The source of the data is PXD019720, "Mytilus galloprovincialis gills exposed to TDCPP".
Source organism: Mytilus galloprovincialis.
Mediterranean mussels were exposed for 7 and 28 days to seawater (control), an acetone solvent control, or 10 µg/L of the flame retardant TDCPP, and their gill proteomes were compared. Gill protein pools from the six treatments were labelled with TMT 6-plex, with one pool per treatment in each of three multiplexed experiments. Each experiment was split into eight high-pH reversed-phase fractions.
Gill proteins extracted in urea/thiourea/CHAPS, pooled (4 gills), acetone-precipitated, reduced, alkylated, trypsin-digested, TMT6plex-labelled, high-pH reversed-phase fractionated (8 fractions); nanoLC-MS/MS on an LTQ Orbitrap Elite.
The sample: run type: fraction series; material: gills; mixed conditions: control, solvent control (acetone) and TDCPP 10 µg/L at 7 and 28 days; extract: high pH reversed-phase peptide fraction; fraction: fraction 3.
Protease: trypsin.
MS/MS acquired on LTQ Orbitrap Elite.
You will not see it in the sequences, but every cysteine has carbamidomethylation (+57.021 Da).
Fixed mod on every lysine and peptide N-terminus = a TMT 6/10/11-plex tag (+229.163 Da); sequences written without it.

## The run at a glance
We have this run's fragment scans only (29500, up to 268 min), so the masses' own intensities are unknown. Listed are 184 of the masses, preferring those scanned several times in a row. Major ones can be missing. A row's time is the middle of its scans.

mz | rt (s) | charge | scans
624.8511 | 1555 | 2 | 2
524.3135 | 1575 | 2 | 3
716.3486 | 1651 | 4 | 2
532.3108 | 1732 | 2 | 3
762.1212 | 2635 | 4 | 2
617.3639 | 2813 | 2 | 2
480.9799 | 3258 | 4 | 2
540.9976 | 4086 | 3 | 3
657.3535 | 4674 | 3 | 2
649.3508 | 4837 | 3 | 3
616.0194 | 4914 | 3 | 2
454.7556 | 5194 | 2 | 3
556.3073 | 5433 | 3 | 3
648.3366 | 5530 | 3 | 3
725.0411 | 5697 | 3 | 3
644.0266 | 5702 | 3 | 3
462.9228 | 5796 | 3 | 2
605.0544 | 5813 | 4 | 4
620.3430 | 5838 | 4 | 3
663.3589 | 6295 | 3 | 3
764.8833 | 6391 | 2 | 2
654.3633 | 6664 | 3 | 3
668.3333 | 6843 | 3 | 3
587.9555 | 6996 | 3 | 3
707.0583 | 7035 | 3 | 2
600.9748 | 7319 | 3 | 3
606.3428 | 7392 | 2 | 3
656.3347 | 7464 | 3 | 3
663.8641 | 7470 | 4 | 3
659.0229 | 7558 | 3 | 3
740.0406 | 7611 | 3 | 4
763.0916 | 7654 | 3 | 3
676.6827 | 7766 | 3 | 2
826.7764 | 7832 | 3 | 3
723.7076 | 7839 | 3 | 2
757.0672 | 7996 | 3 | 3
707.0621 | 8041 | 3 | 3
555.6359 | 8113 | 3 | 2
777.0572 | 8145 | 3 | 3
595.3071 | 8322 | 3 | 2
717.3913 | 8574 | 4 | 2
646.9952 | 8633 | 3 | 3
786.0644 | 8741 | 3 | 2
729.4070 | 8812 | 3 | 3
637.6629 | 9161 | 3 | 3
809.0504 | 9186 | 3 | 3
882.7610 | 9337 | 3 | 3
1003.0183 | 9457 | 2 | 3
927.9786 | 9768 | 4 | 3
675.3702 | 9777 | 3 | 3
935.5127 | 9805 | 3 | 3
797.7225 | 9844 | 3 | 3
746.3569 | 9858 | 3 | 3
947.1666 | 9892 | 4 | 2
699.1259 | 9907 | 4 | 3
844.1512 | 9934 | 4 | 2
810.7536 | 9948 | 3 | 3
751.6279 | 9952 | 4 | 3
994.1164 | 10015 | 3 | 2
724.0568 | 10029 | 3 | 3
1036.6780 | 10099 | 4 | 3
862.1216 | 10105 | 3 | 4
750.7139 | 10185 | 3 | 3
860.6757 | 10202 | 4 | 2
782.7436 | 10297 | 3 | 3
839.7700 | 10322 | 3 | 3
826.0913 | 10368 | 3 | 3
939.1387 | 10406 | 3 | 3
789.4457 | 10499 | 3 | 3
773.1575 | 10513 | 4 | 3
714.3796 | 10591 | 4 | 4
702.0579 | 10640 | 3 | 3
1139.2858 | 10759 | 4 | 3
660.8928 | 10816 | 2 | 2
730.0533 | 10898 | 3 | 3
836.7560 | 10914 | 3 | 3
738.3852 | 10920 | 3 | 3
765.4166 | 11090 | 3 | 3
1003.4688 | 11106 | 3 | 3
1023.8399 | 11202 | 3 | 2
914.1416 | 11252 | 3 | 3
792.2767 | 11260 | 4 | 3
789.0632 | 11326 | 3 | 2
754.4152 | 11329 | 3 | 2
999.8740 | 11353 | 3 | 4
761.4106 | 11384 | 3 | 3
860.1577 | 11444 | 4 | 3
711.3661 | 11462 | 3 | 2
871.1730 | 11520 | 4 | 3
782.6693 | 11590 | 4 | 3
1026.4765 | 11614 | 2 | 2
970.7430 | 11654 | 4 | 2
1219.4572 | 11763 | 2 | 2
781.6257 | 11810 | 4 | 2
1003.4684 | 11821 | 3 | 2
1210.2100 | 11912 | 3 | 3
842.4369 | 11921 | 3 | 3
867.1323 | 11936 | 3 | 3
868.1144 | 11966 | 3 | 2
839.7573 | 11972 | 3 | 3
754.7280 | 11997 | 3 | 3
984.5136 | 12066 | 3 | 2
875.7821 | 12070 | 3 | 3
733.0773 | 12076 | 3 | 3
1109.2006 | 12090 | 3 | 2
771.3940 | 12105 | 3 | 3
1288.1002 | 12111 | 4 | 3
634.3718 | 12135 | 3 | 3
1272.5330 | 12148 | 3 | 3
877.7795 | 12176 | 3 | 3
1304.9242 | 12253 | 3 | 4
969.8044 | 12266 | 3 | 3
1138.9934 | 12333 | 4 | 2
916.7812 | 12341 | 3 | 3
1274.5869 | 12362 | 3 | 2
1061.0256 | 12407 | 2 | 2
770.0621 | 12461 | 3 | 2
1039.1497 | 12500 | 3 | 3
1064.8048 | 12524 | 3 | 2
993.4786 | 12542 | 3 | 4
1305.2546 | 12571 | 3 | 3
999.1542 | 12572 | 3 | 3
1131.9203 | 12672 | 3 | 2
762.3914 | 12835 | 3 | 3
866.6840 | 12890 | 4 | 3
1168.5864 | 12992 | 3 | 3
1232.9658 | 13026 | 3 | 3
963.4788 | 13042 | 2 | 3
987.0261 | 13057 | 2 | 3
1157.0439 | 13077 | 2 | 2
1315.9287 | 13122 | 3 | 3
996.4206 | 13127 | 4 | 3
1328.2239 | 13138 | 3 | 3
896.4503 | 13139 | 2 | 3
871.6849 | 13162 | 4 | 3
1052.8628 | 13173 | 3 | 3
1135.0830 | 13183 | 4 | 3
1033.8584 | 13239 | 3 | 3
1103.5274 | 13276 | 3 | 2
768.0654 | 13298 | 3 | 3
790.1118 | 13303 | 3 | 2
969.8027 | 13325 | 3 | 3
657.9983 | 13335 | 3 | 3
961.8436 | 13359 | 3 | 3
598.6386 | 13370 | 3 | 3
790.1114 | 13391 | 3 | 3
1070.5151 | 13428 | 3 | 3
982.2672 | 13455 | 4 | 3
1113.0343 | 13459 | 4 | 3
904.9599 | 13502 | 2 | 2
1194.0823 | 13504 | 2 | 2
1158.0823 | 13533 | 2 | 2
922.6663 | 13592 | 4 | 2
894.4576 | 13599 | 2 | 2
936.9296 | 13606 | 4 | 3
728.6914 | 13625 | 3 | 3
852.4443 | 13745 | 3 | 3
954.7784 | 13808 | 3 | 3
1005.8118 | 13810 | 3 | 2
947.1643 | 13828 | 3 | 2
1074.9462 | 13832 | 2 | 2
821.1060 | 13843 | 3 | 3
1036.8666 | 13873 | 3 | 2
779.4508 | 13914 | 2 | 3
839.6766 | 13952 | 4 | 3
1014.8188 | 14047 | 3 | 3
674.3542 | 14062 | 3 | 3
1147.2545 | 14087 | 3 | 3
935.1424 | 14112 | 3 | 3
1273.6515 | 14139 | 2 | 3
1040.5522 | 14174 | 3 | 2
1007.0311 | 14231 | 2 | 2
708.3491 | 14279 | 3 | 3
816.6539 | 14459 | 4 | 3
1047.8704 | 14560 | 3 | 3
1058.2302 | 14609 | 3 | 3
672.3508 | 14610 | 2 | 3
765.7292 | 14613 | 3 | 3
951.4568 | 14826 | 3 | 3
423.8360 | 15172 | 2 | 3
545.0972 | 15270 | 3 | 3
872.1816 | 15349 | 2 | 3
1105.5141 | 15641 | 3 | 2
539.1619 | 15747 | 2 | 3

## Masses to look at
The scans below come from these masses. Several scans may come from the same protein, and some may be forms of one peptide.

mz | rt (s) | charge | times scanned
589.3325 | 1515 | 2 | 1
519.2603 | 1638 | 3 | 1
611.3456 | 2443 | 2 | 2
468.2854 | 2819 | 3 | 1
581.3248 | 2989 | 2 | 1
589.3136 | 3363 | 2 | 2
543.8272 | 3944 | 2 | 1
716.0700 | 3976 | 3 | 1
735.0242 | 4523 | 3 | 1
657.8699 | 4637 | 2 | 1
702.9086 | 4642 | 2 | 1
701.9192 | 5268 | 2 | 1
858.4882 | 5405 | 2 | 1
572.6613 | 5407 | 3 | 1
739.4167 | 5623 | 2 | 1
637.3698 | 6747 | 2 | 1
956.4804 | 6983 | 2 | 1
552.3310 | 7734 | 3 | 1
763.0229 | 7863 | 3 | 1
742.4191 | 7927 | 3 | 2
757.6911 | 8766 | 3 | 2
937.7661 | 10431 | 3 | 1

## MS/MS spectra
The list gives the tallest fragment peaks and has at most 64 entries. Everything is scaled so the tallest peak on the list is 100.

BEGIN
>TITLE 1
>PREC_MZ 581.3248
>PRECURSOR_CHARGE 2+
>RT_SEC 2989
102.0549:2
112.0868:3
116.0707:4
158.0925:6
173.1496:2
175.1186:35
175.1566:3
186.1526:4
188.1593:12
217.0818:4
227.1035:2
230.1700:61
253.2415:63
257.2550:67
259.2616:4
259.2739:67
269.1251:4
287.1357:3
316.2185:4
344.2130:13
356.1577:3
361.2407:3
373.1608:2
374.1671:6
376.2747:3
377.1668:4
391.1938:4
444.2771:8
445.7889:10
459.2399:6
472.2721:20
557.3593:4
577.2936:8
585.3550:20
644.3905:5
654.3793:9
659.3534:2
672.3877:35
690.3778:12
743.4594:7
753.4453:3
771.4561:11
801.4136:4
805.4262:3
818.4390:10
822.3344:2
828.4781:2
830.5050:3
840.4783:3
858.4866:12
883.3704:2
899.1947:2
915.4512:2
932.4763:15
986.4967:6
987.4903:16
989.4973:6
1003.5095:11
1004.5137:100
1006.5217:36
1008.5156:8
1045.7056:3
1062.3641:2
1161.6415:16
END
Best hit: NQLSVSER
P(correct): 0.99
Close rivals: -
Protein: Paramyosin (O96064)
Fragment matches: [(230.17, "tag ion"), (672.39, "b4"), (175.12, "y1"), (585.36, "b3"), (472.27, "b2"), (1161.64, "precursor"), (344.21, "b1"), (690.38, "y6"), (858.49, "b6"), (771.46, "b5"), (818.44, "y7"), (654.38, "b4-H2O"), (444.28, "a2"), (577.29, "y5"), (743.46, "a5"), (374.17, "y3-NH3"), (158.09, "y1-NH3"), (644.39, "a4"), (316.22, "a1"), (391.19, "y3"), (801.41, "y7-NH3"), (557.36, "a3"), (840.48, "b6-H2O"), (287.14, "y2-NH3"), (753.45, "b5-H2O"), (112.09, "imm R-NH3"), (102.05, "imm E")]

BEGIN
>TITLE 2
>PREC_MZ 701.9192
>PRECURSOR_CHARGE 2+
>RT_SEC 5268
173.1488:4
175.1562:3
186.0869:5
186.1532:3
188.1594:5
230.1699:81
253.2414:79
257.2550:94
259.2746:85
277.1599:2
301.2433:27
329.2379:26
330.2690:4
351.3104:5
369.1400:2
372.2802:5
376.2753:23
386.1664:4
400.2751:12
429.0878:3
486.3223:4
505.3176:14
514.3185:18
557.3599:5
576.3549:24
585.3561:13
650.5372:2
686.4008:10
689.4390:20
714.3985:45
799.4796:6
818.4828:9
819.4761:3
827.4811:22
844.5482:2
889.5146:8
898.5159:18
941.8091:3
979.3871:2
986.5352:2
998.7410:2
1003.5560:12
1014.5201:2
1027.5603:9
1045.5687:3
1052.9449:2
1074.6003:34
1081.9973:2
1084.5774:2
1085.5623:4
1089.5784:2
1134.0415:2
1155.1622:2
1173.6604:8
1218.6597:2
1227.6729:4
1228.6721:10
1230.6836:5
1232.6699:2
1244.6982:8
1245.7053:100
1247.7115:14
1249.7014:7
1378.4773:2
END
Best hit: VANAELAEK
P(correct): 0.99
Close rivals: -
Protein: Paramyosin (O96064)
Fragment matches: [(230.17, "tag ion"), (714.40, "b5"), (1074.60, "y8"), (301.24, "a1"), (329.24, "b1"), (576.35, "y3"), (376.28, "y1"), (827.48, "b6"), (689.44, "y4"), (898.52, "b7"), (514.32, "b3"), (505.32, "y2"), (585.36, "b4"), (400.28, "b2"), (1003.56, "y7"), (686.40, "a5"), (1027.56, "b8"), (818.48, "y5"), (889.51, "y6"), (557.36, "a4"), (372.28, "a2"), (486.32, "a3"), (386.17, "internal-ANAE"), (986.54, "y7-NH3")]

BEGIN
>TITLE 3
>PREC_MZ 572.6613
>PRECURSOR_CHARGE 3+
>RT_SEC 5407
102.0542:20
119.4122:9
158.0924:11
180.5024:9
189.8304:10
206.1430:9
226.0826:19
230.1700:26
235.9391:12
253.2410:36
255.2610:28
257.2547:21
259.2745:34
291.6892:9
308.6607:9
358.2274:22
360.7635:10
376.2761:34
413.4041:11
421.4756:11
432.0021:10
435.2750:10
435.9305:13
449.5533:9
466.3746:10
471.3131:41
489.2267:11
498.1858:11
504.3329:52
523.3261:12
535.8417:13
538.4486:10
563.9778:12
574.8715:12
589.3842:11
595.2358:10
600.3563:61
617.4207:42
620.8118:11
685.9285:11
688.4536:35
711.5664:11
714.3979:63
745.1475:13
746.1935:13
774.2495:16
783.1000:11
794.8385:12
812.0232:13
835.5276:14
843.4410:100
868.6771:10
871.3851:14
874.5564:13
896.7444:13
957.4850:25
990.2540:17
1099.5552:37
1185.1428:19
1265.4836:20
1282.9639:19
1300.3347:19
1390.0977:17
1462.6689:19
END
Best hit: QLENENAALQK
P(correct): 0.99
Close rivals: -
Protein: Paramyosin (O96064)
Fragment matches: [(843.44, "b5"), (714.40, "b4"), (600.36, "b3"), (504.33, "y2"), (617.42, "y3"), (471.31, "b2"), (1099.56, "b8"), (688.45, "y4"), (376.28, "y1"), (230.17, "tag ion"), (957.49, "b6"), (358.23, "b1"), (102.05, "imm E")]

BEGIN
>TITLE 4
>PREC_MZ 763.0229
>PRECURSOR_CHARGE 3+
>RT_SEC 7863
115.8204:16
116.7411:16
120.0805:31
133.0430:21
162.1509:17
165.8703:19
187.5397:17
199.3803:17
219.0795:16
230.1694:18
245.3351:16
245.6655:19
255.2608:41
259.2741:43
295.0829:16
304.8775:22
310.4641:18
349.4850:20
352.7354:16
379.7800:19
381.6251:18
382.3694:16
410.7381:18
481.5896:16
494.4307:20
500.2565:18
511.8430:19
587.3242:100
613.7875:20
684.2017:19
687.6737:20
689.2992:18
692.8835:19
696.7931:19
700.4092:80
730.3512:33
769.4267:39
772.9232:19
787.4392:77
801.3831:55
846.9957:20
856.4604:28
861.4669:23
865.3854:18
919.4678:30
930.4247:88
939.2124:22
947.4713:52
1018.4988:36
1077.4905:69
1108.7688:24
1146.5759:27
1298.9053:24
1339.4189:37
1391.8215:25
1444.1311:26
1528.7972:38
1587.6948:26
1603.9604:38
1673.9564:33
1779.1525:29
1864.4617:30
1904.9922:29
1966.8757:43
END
Best hit: DLELSCAQFEATEQNM[Oxidation]R
P(correct): 0.90
Close rivals: -
Protein: Paramyosin (O96064)
Fragment matches: [(587.32, "b3"), (930.42, "y8-CH4SO"), (700.41, "b4"), (787.44, "b5"), (1077.49, "y9-CH4SO"), (801.38, "y7-CH4SO"), (947.47, "b6"), (769.43, "b5-H2O"), (1018.50, "b7"), (730.35, "y6-CH4SO"), (120.08, "imm F"), (1146.58, "b8"), (133.04, "imm C(cam)"), (865.39, "y7"), (230.17, "tag ion"), (500.26, "y4-CH4SO")]

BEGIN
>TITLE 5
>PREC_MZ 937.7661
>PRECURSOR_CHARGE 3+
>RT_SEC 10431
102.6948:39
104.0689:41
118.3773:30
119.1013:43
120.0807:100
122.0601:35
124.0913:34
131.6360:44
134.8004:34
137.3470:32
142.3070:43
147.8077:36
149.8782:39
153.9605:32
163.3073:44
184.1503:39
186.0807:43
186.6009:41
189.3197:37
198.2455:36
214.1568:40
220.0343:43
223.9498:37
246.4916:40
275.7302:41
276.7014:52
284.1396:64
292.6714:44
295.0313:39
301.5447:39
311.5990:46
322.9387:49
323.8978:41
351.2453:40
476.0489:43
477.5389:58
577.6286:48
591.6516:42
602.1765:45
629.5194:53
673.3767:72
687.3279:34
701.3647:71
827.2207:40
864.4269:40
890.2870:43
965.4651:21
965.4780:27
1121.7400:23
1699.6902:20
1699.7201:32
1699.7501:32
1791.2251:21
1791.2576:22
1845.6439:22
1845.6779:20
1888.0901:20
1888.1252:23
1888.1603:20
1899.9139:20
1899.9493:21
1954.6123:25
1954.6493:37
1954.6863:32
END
Best hit: DIDGAYTFPWNNLENHDEEFR
P(correct): 0.60
Close rivals: -
Protein: Sulfotransferase domain-containing protein (MGAL_10B039378, A0A8B6GB56), if the peptide is right
Fragment matches: [(120.08, "imm F"), (673.38, "a5"), (701.36, "b5"), (864.43, "b6"), (1699.75, "y13"), (965.48, "b7")]

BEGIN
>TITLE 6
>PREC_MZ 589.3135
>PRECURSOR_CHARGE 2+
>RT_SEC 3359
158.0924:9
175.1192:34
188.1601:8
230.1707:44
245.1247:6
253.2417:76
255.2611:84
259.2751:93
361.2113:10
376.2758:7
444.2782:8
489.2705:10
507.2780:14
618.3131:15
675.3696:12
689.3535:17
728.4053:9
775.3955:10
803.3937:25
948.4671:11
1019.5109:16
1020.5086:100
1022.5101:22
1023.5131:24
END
Best hit: MQEANISR
P(correct): 0.99
Close rivals: -
Protein: LTD domain-containing protein (MGAL_10B025541, A0A8B6BUK4)
Fragment matches: [(230.17, "tag ion"), (175.12, "y1"), (803.39, "b5"), (689.35, "b4"), (618.31, "b3"), (489.27, "b2"), (361.21, "b1"), (775.40, "a5"), (158.09, "y1-NH3"), (245.12, "y2-NH3")]

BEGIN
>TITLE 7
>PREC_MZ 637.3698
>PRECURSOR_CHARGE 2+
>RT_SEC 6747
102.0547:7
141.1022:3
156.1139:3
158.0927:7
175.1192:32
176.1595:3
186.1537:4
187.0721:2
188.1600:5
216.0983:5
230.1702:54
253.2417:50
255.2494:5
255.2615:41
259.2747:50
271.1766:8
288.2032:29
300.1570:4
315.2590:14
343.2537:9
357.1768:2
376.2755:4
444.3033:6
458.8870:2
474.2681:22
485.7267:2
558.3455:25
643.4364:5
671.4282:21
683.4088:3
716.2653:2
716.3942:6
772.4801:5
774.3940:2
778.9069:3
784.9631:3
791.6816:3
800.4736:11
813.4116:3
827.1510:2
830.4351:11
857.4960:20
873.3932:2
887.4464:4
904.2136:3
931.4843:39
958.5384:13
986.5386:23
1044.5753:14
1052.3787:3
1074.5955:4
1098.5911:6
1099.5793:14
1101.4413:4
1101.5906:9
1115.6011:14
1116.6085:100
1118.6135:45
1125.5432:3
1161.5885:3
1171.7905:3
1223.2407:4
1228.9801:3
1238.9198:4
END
Best hit: ITNLEGEIR
P(correct): 0.99
Close rivals: -
Protein: LTD domain-containing protein (MGAL_10B025541, A0A8B6BUK4)
Fragment matches: [(230.17, "tag ion"), (931.48, "y8"), (175.12, "y1"), (288.20, "y2"), (558.35, "b3"), (986.54, "b7"), (474.27, "y4"), (671.43, "b4"), (857.50, "b6"), (315.26, "a1"), (958.54, "a7"), (800.47, "b5"), (830.44, "y7"), (343.25, "b1"), (271.18, "y2-NH3"), (158.09, "y1-NH3"), (102.05, "imm E"), (716.39, "y6"), (444.30, "b2"), (772.48, "a5"), (643.44, "a4"), (300.16, "internal-LEG"), (813.41, "y7-NH3"), (357.18, "internal-NLE")]

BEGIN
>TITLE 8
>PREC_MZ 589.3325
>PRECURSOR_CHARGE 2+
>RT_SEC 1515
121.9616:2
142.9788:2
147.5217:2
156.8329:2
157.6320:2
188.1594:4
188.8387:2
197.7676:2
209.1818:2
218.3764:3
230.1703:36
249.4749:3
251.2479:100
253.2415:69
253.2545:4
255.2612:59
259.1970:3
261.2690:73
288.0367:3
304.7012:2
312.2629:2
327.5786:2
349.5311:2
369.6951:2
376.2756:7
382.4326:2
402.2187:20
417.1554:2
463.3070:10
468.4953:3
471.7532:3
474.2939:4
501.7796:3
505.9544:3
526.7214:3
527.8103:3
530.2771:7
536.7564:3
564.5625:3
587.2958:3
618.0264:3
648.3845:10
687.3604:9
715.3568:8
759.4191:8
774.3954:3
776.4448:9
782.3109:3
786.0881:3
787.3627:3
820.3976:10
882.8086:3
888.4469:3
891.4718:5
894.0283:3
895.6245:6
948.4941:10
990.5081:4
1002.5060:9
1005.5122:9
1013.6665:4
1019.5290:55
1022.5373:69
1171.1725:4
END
Best hit: GDQGQSK
P(correct): 0.90
Close rivals: -
Protein: Nuclear protein MDM1 (MGAL_10B091164, A0A8B6FBF4)
Fragment matches: [(230.17, "tag ion"), (402.22, "b2"), (648.38, "y4"), (463.31, "y2"), (776.44, "y5"), (687.36, "a5"), (715.36, "b5"), (759.42, "y5-NH3"), (530.28, "b3"), (376.28, "y1"), (891.47, "y6"), (259.20, "a1"), (587.30, "b4")]

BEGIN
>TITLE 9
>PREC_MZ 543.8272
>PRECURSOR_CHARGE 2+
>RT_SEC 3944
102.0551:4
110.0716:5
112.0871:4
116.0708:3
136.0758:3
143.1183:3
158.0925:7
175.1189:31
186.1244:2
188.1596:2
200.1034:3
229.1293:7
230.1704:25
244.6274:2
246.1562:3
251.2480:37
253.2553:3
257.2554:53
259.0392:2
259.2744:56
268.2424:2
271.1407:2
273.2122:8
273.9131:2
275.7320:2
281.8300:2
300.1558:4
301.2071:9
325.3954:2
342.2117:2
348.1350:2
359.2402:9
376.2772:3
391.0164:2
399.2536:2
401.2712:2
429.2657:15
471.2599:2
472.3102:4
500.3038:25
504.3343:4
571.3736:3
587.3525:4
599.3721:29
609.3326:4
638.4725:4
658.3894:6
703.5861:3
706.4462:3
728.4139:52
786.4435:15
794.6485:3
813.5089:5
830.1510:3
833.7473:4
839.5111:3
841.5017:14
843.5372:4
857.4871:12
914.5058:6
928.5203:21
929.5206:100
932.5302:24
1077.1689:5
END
Best hit: AQVAEIAR
P(correct): 0.30
Close rivals: AQAVEAIR [0.05]; AQVAEAIR [0.05]
Fragment matches under the best match: [(728.41, "b5"), (175.12, "y1"), (599.37, "b4"), (230.17, "tag ion"), (786.44, "y7"), (429.27, "b2"), (841.50, "b6"), (301.21, "b1"), (359.24, "y3"), (273.21, "a1"), (229.13, "y2-NH3"), (158.09, "y1-NH3"), (658.39, "y6"), (813.51, "a6"), (300.16, "internal-VAE"), (112.09, "imm R-NH3"), (102.06, "imm E"), (571.37, "a4"), (246.16, "y2"), (471.26, "y4-NH3"), (401.27, "a2"), (342.21, "y3-NH3")]

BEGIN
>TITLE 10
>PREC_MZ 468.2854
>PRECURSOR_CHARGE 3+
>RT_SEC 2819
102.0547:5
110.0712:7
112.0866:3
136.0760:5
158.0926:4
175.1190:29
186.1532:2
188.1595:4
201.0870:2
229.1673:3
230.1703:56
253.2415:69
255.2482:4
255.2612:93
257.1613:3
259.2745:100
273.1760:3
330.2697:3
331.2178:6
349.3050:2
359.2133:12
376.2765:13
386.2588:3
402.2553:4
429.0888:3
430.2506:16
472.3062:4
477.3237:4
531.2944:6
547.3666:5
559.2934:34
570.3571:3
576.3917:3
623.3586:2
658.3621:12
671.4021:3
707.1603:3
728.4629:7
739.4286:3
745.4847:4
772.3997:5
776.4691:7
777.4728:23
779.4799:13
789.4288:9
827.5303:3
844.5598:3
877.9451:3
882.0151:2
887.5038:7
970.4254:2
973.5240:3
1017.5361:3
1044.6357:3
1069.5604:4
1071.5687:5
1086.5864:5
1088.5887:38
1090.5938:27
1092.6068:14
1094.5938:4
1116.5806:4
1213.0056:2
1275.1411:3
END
Best hit: EAEVNKVR
P(correct): 0.99
Close rivals: -
Protein: Paramyosin (O96064)
Fragment matches: [(230.17, "tag ion"), (559.29, "b3"), (175.12, "y1"), (430.25, "b2"), (658.36, "b4"), (359.21, "b1"), (728.46, "y4-NH3"), (331.22, "a1"), (531.29, "a3"), (772.40, "b5"), (102.05, "imm E"), (158.09, "y1-NH3"), (745.48, "y4"), (402.26, "a2"), (1044.64, "y7"), (112.09, "imm R-NH3"), (257.16, "y2-NH3"), (844.56, "y5"), (827.53, "y5-NH3")]

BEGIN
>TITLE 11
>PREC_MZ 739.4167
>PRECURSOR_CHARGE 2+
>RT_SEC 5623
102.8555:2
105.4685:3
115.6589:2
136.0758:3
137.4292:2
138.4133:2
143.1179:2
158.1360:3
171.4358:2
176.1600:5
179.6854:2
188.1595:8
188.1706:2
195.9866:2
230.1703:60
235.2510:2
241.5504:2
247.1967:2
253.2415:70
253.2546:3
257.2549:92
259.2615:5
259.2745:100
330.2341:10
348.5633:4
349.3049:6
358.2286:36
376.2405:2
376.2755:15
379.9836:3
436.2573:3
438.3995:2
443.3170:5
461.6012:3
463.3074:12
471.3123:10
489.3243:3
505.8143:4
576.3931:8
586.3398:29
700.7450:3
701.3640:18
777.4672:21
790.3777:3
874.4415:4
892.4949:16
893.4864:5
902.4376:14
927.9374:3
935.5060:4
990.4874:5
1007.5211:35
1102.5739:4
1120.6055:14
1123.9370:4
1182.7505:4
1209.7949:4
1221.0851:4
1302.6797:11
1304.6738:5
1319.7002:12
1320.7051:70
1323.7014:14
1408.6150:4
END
Best hit: QLN[Deamidated]DSNLSK
P(correct): 0.99
Close rivals: -
Protein: Paramyosin (O96064)
Fragment matches: [(230.17, "tag ion"), (358.23, "b1"), (1007.52, "y7"), (586.34, "b3"), (777.47, "y5"), (701.36, "b4"), (892.49, "y6"), (376.28, "y1"), (902.44, "b6"), (1120.61, "y8"), (463.31, "y2"), (330.23, "a1"), (471.31, "b2"), (576.39, "y3"), (443.32, "a2"), (990.49, "y7-NH3"), (874.44, "a6")]

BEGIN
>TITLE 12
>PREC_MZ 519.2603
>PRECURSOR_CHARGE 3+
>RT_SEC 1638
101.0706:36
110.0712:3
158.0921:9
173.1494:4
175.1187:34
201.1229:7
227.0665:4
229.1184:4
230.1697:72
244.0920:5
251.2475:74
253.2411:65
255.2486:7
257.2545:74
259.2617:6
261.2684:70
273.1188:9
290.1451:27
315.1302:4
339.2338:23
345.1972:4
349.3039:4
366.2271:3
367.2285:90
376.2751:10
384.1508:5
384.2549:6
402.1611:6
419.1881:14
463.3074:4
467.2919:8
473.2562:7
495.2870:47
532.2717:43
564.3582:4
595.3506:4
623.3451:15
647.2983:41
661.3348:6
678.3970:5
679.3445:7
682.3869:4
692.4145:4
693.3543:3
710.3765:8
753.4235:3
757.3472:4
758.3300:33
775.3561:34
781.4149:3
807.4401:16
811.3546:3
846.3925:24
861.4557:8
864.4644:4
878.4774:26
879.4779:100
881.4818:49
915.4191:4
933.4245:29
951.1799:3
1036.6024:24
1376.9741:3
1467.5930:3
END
Best hit: HQQSAQDLEDR
P(correct): 0.99
Close rivals: -
Protein: LTD domain-containing protein (MGAL_10B025541, A0A8B6BUK4)
Fragment matches: [(367.23, "b1"), (230.17, "tag ion"), (495.29, "b2"), (532.27, "y4"), (647.30, "y5"), (101.07, "imm Q"), (775.36, "y6"), (175.12, "y1"), (758.33, "y6-NH3"), (933.42, "y8"), (290.15, "y2"), (846.39, "y7"), (339.23, "a1"), (623.35, "b3"), (419.19, "y3"), (273.12, "y2-NH3"), (158.09, "y1-NH3"), (710.38, "b4"), (467.29, "a2"), (201.12, "internal-DL-CO"), (402.16, "y3-NH3"), (244.09, "internal-QD"), (682.39, "a4"), (229.12, "internal-DL"), (315.13, "internal-AQD"), (915.42, "y8-H2O"), (757.35, "y6-H2O"), (595.35, "a3"), (110.07, "imm H"), (693.35, "b4-NH3"), (781.41, "b5"), (753.42, "a5")]

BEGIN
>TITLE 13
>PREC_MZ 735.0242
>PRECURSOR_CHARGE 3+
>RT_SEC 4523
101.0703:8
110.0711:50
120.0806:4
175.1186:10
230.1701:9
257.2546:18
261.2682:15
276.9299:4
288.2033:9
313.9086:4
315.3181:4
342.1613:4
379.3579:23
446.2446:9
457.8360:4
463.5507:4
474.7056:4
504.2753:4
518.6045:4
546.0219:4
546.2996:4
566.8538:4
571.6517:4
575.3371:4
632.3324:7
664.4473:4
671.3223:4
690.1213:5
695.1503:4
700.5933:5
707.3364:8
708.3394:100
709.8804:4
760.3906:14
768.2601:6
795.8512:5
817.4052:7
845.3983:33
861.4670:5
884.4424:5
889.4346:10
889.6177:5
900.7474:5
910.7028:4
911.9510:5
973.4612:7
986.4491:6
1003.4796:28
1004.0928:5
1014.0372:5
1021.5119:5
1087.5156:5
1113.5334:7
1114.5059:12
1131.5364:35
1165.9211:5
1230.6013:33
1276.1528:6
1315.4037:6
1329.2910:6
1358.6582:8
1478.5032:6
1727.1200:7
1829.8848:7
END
Best hit: SEFDHQVQNEQQSELR
P(correct): 0.99
Close rivals: -
Protein: LTD domain-containing protein (MGAL_10B025541, A0A8B6BUK4)
Fragment matches: [(708.34, "b4"), (110.07, "imm H"), (1131.54, "y9"), (1230.60, "y10"), (845.40, "b5"), (1003.48, "y8"), (760.39, "y6"), (1114.51, "y9-NH3"), (175.12, "y1"), (889.43, "y7"), (288.20, "y2"), (230.17, "tag ion"), (446.24, "b2"), (101.07, "imm Q"), (1358.66, "y11"), (632.33, "y5"), (1113.53, "y9-H2O"), (817.41, "a5"), (973.46, "b6"), (986.45, "y8-NH3"), (504.28, "y4"), (671.32, "y11-NH3(2+)"), (120.08, "imm F")]

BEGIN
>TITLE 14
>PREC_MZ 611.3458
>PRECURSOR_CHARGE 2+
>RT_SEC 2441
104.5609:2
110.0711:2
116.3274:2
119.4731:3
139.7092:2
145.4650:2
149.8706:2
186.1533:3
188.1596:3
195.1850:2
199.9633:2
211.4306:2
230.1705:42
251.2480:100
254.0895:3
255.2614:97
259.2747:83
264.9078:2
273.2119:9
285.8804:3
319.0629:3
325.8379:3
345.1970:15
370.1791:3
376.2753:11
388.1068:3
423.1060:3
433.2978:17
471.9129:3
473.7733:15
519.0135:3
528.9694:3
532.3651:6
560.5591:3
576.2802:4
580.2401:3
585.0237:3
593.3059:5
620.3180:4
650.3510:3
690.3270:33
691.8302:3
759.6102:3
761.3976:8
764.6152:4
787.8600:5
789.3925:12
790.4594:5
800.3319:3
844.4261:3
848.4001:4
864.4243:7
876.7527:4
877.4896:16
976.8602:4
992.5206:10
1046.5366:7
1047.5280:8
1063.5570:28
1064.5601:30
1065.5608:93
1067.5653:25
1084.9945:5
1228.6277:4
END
Best hit: DSGSNVGK
P(correct): 0.90
Close rivals: -
Protein: BTB domain-containing protein (MGAL_10B010197, A0A8B6E325)
Fragment matches: [(230.17, "tag ion"), (690.33, "b5"), (433.30, "y2"), (877.49, "y7"), (345.20, "b1"), (789.39, "b6"), (376.28, "y1"), (761.40, "a6"), (532.37, "y3"), (790.46, "y6"), (576.28, "b4")]

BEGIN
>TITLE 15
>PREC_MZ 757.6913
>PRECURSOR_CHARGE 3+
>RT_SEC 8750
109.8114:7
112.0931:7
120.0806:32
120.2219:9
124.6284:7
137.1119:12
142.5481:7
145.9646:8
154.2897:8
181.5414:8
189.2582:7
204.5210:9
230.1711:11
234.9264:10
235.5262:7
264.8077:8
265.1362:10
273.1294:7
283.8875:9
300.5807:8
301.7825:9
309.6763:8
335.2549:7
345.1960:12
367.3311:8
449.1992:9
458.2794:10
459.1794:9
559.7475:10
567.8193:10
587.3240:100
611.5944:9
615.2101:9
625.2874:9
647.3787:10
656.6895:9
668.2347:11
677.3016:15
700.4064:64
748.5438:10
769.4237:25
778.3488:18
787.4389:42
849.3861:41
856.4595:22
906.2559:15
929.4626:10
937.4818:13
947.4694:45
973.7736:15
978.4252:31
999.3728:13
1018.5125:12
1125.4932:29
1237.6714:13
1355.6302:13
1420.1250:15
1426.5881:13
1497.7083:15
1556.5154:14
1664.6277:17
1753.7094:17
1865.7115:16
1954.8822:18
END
Relative to scan 4, this peptide measures about 15.99 Da lighter. Recurring here: that scan's b3, b4, b5, b6 and b7. Moved by the same mass: scan 4's y7 to 849.39.
Best hit: DLELSCAQFEATEQNMR
P(correct): 0.99
Close rivals: -
Protein: Paramyosin (O96064)
Fragment matches: [(587.32, "b3"), (700.41, "b4"), (947.47, "b6"), (787.44, "b5"), (849.39, "y7"), (120.08, "imm F"), (978.43, "y8"), (1125.49, "y9"), (769.42, "b5-H2O"), (778.35, "y6"), (677.30, "y5"), (345.20, "b1"), (1018.51, "b7"), (230.17, "tag ion"), (458.28, "b2"), (929.46, "b6-H2O"), (449.20, "internal-FEAT")]

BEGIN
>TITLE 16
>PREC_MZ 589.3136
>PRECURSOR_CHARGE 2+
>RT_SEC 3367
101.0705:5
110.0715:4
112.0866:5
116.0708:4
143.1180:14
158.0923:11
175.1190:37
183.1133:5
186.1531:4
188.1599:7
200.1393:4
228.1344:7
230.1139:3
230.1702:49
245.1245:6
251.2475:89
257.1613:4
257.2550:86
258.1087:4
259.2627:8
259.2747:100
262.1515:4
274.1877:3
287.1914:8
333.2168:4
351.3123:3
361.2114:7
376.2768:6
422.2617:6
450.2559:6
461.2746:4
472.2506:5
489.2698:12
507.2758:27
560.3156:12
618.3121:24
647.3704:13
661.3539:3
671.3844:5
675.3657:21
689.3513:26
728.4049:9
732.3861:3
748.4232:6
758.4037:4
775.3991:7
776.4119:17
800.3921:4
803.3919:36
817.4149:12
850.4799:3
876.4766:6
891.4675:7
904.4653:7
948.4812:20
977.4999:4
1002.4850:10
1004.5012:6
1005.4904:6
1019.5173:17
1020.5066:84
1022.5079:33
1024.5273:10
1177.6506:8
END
Same precursor as scan 6 and at about the same time. Recurring here: that scan's b1, b2, b3, b4, b5 and y1.
Best hit: MQEANISR
P(correct): 0.99
Close rivals: -
Protein: LTD domain-containing protein (MGAL_10B025541, A0A8B6BUK4)
Fragment matches: [(230.17, "tag ion"), (175.12, "y1"), (803.39, "b5"), (689.35, "b4"), (618.31, "b3"), (489.27, "b2"), (560.32, "y5"), (817.41, "y7"), (158.09, "y1-NH3"), (361.21, "b1"), (775.40, "a5"), (245.12, "y2-NH3"), (101.07, "imm Q"), (112.09, "imm R-NH3"), (333.22, "a1"), (800.39, "y7-NH3"), (262.15, "y2"), (461.27, "a2"), (661.35, "a4")]
Another precursor seems to contribute: GYGPATQVR, 2+, precursor 589.33. Ions: y2 274.19, b2 450.26, b3 507.28, y6 671.38, b5 675.37, y7 728.40, b6 776.41, y8 891.47

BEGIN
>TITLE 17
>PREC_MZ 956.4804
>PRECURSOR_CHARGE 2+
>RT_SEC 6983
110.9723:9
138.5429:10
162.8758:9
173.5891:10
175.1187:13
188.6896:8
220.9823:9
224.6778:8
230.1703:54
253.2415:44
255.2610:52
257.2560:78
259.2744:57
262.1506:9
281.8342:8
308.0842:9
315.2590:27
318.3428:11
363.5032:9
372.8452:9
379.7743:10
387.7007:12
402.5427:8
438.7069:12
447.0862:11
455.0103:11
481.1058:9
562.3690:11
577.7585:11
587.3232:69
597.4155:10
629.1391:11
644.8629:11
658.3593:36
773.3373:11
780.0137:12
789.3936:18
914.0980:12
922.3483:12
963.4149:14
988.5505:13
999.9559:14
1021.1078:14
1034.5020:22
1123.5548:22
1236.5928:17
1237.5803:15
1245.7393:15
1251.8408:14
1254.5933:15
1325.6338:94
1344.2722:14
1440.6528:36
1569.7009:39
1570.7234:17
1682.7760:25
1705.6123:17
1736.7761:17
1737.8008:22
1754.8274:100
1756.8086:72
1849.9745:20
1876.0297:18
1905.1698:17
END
Best hit: LEDAMGTSTTVSEVSR
P(correct): 0.99
Close rivals: -
Protein: Paramyosin (O96064)
Fragment matches: [(1325.63, "y13"), (587.32, "b3"), (230.17, "tag ion"), (1569.70, "y15"), (658.36, "b4"), (1440.65, "y14"), (315.26, "a1"), (1123.55, "y11"), (1034.50, "b8"), (789.39, "b5"), (1236.59, "b10"), (1237.58, "y12-NH3"), (1254.59, "y12"), (175.12, "y1"), (262.15, "y2")]

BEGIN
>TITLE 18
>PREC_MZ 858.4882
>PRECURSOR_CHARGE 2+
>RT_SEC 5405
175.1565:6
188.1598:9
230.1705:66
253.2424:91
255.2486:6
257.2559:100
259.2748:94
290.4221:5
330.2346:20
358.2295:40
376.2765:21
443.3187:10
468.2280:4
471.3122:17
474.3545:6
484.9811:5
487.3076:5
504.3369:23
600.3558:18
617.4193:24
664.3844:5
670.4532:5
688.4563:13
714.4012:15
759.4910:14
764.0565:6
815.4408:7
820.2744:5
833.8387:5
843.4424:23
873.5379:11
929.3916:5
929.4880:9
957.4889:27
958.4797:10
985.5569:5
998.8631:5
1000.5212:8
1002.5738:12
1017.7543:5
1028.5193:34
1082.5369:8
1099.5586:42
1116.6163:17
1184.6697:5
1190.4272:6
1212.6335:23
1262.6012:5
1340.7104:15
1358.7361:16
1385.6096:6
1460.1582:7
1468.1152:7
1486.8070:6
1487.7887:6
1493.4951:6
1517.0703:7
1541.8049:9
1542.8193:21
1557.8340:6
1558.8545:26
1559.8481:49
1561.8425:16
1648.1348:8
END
Same neutral mass as scan 3, in a different charge state and at about the same time. Shared peaks include that scan's b4, b5, b6, b8, y1, y2, y3 and y4.
Best hit: QLENENAALQK
P(correct): 0.99
Close rivals: -
Protein: Paramyosin (O96064)
Fragment matches: [(230.17, "tag ion"), (1099.56, "b8"), (358.23, "b1"), (1028.52, "b7"), (957.49, "b6"), (617.42, "y3"), (843.44, "b5"), (1212.63, "b9"), (504.34, "y2"), (376.28, "y1"), (330.23, "a1"), (600.36, "b3"), (471.31, "b2"), (1116.62, "y8"), (1358.74, "y10"), (714.40, "b4"), (1340.71, "b10"), (759.49, "y5"), (688.46, "y4"), (1002.57, "y7"), (873.54, "y6"), (443.32, "a2"), (929.49, "a6"), (1082.54, "b8-NH3"), (1000.52, "a7"), (487.31, "y2-NH3"), (985.56, "y7-NH3")]

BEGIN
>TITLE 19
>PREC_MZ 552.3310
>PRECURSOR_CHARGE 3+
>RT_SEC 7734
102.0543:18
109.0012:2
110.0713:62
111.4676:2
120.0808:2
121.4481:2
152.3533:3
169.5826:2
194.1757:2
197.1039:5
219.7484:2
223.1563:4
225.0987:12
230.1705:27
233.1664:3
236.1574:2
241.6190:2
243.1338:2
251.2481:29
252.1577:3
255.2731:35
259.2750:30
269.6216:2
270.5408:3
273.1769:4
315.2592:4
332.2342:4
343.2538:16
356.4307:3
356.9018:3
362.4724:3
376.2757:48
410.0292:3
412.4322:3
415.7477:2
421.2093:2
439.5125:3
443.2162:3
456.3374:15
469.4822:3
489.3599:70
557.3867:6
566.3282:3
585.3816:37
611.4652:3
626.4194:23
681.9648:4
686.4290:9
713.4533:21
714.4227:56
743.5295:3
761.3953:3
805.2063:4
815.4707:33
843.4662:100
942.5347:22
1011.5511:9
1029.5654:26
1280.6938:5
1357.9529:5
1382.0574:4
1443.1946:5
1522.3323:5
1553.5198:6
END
Best hit: ILEEEVSHLK
P(correct): 0.99
Close rivals: -
Protein: LTD domain-containing protein (MGAL_10B025541, A0A8B6BUK4)
Fragment matches: [(843.47, "b5"), (489.36, "y2"), (110.07, "imm H"), (714.42, "b4"), (376.28, "y1"), (585.38, "b3"), (815.47, "a5"), (230.17, "tag ion"), (1029.57, "b7"), (626.42, "y3"), (942.53, "b6"), (713.45, "y4"), (102.05, "imm E"), (343.25, "b1"), (456.34, "b2"), (225.10, "internal-SH"), (1011.55, "b7-H2O"), (686.43, "a4"), (557.39, "a3"), (197.10, "internal-SH-CO"), (315.26, "a1"), (243.13, "internal-LE")]

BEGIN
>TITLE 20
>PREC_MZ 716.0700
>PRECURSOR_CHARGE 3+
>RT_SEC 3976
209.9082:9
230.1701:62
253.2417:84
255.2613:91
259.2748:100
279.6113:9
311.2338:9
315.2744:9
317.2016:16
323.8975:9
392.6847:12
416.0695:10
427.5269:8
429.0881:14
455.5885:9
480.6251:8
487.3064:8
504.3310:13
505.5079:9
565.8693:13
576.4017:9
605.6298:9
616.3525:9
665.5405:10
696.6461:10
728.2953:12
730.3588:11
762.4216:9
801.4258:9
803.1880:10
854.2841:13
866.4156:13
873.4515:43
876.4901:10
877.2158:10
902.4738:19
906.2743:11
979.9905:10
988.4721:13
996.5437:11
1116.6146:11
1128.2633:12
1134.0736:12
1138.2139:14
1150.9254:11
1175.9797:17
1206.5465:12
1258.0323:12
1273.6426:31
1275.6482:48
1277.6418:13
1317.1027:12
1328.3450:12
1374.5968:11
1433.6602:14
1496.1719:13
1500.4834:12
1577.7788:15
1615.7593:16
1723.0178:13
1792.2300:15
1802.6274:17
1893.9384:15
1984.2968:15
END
Best hit: SAVEEQGPKEEAGK
P(correct): 0.90
Close rivals: -
Protein: Dynein regulatory complex subunit 3 (MGAL_10B047733, A0A8B6DGN3)
Fragment matches: [(230.17, "tag ion"), (873.45, "b6"), (317.20, "b1"), (504.33, "y3"), (762.42, "y5"), (616.35, "b4"), (487.31, "b3")]

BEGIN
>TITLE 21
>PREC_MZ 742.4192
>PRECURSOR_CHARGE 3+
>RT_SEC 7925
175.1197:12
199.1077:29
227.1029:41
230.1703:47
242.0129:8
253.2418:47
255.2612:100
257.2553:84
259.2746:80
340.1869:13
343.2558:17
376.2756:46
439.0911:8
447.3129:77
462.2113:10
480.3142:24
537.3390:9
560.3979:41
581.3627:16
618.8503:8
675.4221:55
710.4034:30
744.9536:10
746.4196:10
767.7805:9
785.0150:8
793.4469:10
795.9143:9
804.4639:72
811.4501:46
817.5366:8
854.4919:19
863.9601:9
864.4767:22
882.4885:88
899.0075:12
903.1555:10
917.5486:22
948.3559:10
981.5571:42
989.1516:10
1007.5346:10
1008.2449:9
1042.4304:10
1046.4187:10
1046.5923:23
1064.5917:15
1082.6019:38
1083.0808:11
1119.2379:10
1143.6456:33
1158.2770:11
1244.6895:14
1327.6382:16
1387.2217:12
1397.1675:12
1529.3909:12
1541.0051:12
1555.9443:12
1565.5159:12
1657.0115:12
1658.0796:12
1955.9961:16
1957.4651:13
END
Best hit: IHTETAVTPELEDLAK
P(correct): 0.99
Close rivals: -
Protein: F-box protein 36 (MGAL_10B004627, A0A8B6GJP2)
Fragment matches: [(882.49, "b6"), (447.31, "y2"), (804.46, "y5"), (675.42, "y4"), (230.17, "tag ion"), (811.45, "b5"), (376.28, "y1"), (981.56, "b7"), (560.40, "y3"), (227.10, "internal-PE"), (1082.60, "b8"), (1143.65, "y8"), (710.40, "b4"), (199.11, "internal-TP"), (480.31, "b2"), (1046.59, "y7"), (917.55, "y6"), (864.48, "b6-H2O"), (854.49, "a6"), (343.26, "b1"), (581.36, "b3"), (1064.59, "b8-H2O"), (1244.69, "y9"), (340.19, "internal-PEL"), (793.45, "b5-H2O")]

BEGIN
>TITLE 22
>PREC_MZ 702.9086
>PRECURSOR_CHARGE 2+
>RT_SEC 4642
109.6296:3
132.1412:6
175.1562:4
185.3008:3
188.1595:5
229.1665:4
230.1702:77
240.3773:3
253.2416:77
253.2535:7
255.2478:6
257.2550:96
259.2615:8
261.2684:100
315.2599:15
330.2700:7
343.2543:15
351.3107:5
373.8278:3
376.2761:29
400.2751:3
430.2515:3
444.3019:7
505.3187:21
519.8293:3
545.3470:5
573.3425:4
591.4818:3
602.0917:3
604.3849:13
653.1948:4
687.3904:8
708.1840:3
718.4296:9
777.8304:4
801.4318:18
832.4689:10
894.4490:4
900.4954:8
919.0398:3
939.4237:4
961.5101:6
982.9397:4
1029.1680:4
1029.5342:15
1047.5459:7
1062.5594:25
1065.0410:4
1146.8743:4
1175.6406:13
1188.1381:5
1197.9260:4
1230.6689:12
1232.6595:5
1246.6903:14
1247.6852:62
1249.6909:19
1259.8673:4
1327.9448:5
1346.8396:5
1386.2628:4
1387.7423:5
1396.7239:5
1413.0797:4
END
Best hit: LTENNVEK
P(correct): 0.99
Close rivals: -
Protein: Mitochondria-eating protein (MGAL_10B062570, A0A8B6BF25)
Fragment matches: [(230.17, "tag ion"), (376.28, "y1"), (1062.56, "y7"), (505.32, "y2"), (801.43, "b5"), (343.25, "b1"), (315.26, "a1"), (1029.53, "b7"), (604.38, "y3"), (832.47, "y5"), (718.43, "y4"), (900.50, "b6"), (687.39, "b4"), (444.30, "b2"), (961.51, "y6"), (545.35, "a3"), (573.34, "b3")]

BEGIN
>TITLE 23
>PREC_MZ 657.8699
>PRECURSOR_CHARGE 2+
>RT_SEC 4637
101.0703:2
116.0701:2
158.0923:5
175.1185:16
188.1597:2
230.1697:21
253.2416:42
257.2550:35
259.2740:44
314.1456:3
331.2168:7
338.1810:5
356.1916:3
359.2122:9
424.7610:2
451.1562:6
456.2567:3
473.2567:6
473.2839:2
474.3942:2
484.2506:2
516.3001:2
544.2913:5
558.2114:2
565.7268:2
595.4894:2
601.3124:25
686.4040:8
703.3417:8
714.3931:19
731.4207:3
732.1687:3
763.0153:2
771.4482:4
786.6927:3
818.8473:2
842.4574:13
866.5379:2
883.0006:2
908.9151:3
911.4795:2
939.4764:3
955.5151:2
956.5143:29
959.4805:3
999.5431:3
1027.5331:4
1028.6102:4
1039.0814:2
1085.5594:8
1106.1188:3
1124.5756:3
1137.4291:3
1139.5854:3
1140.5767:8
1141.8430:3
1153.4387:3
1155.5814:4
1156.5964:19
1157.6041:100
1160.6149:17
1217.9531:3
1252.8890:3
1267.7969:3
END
Best hit: ENAGLQNALR
P(correct): 0.99
Close rivals: -
Protein: Paramyosin (O96064)
Fragment matches: [(601.31, "b4"), (230.17, "tag ion"), (714.39, "b5"), (175.12, "y1"), (842.46, "b6"), (359.21, "b1"), (686.40, "a5"), (331.22, "a1"), (473.26, "b2"), (158.09, "y1-NH3"), (544.29, "b3"), (1027.53, "b8"), (771.45, "y7"), (939.48, "b7-NH3"), (456.26, "y4-NH3"), (314.15, "internal-QNA"), (999.54, "a8"), (356.19, "internal-LQN"), (101.07, "imm Q"), (516.30, "a3"), (473.28, "y4")]

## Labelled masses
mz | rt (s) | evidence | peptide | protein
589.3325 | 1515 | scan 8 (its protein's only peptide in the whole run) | GDQGQSK | Nuclear protein MDM1 (A0A8B6FBF4) (rests on one peptide)
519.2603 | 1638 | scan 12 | HQQSAQDLEDR | LTD domain-containing protein (A0A8B6BUK4)
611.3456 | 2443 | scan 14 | DSGSNVGK | BTB domain-containing protein (A0A8B6E325)
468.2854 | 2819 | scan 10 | EAEVNKVR | Paramyosin (O96064)
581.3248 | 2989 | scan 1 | NQLSVSER | Paramyosin (O96064)
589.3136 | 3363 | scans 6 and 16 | MQEANISR | LTD domain-containing protein (A0A8B6BUK4)
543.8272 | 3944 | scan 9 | AQVAEIAR (only a guess) | -
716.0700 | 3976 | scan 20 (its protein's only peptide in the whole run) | SAVEEQGPKEEAGK | Dynein regulatory complex subunit 3 (A0A8B6DGN3) (rests on one peptide)
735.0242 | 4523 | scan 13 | SEFDHQVQNEQQSELR | LTD domain-containing protein (A0A8B6BUK4)
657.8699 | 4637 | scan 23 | ENAGLQNALR | Paramyosin (O96064)
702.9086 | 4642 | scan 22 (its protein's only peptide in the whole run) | LTENNVEK | Mitochondria-eating protein (A0A8B6BF25) (rests on one peptide)
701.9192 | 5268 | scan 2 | VANAELAEK | Paramyosin (O96064)
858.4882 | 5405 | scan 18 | QLENENAALQK | Paramyosin (O96064)
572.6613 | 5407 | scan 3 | QLENENAALQK | Paramyosin (O96064)
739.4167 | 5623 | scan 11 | QLN[Deamidated]DSNLSK | Paramyosin (O96064)
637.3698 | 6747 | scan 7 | ITNLEGEIR | LTD domain-containing protein (A0A8B6BUK4)
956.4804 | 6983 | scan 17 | LEDAMGTSTTVSEVSR | Paramyosin (O96064)
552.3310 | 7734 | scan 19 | ILEEEVSHLK | LTD domain-containing protein (A0A8B6BUK4)
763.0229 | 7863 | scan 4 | DLELSCAQFEATEQNM[Oxidation]R | Paramyosin (O96064)
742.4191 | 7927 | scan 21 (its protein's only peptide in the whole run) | IHTETAVTPELEDLAK | F-box protein 36 (A0A8B6GJP2) (rests on one peptide)
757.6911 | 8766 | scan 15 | DLELSCAQFEATEQNMR | Paramyosin (O96064)
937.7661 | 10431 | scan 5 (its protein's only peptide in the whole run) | DIDGAYTFPWNNLENHDEEFR (uncertain) | Sulfotransferase domain-containing protein (A0A8B6GB56), if the peptide is right (rests on one peptide)

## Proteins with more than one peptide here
- Scans 1, 2, 3, 4, 10, 11, 15, 17, 18 and 23: 8 peptides of Paramyosin (O96064). These scans cover residues 75-90, 93-100, 102-118, 194-202, 373-383, 411-419, 426-435 and 595-602 of its 864 residues.
- Scans 6, 7, 12, 13, 16 and 19: 5 peptides of LTD domain-containing protein (MGAL_10B025541, A0A8B6BUK4). These scans cover residues 274-283, 314-324, 408-423, 515-523 and 565-572 of its 1108 residues.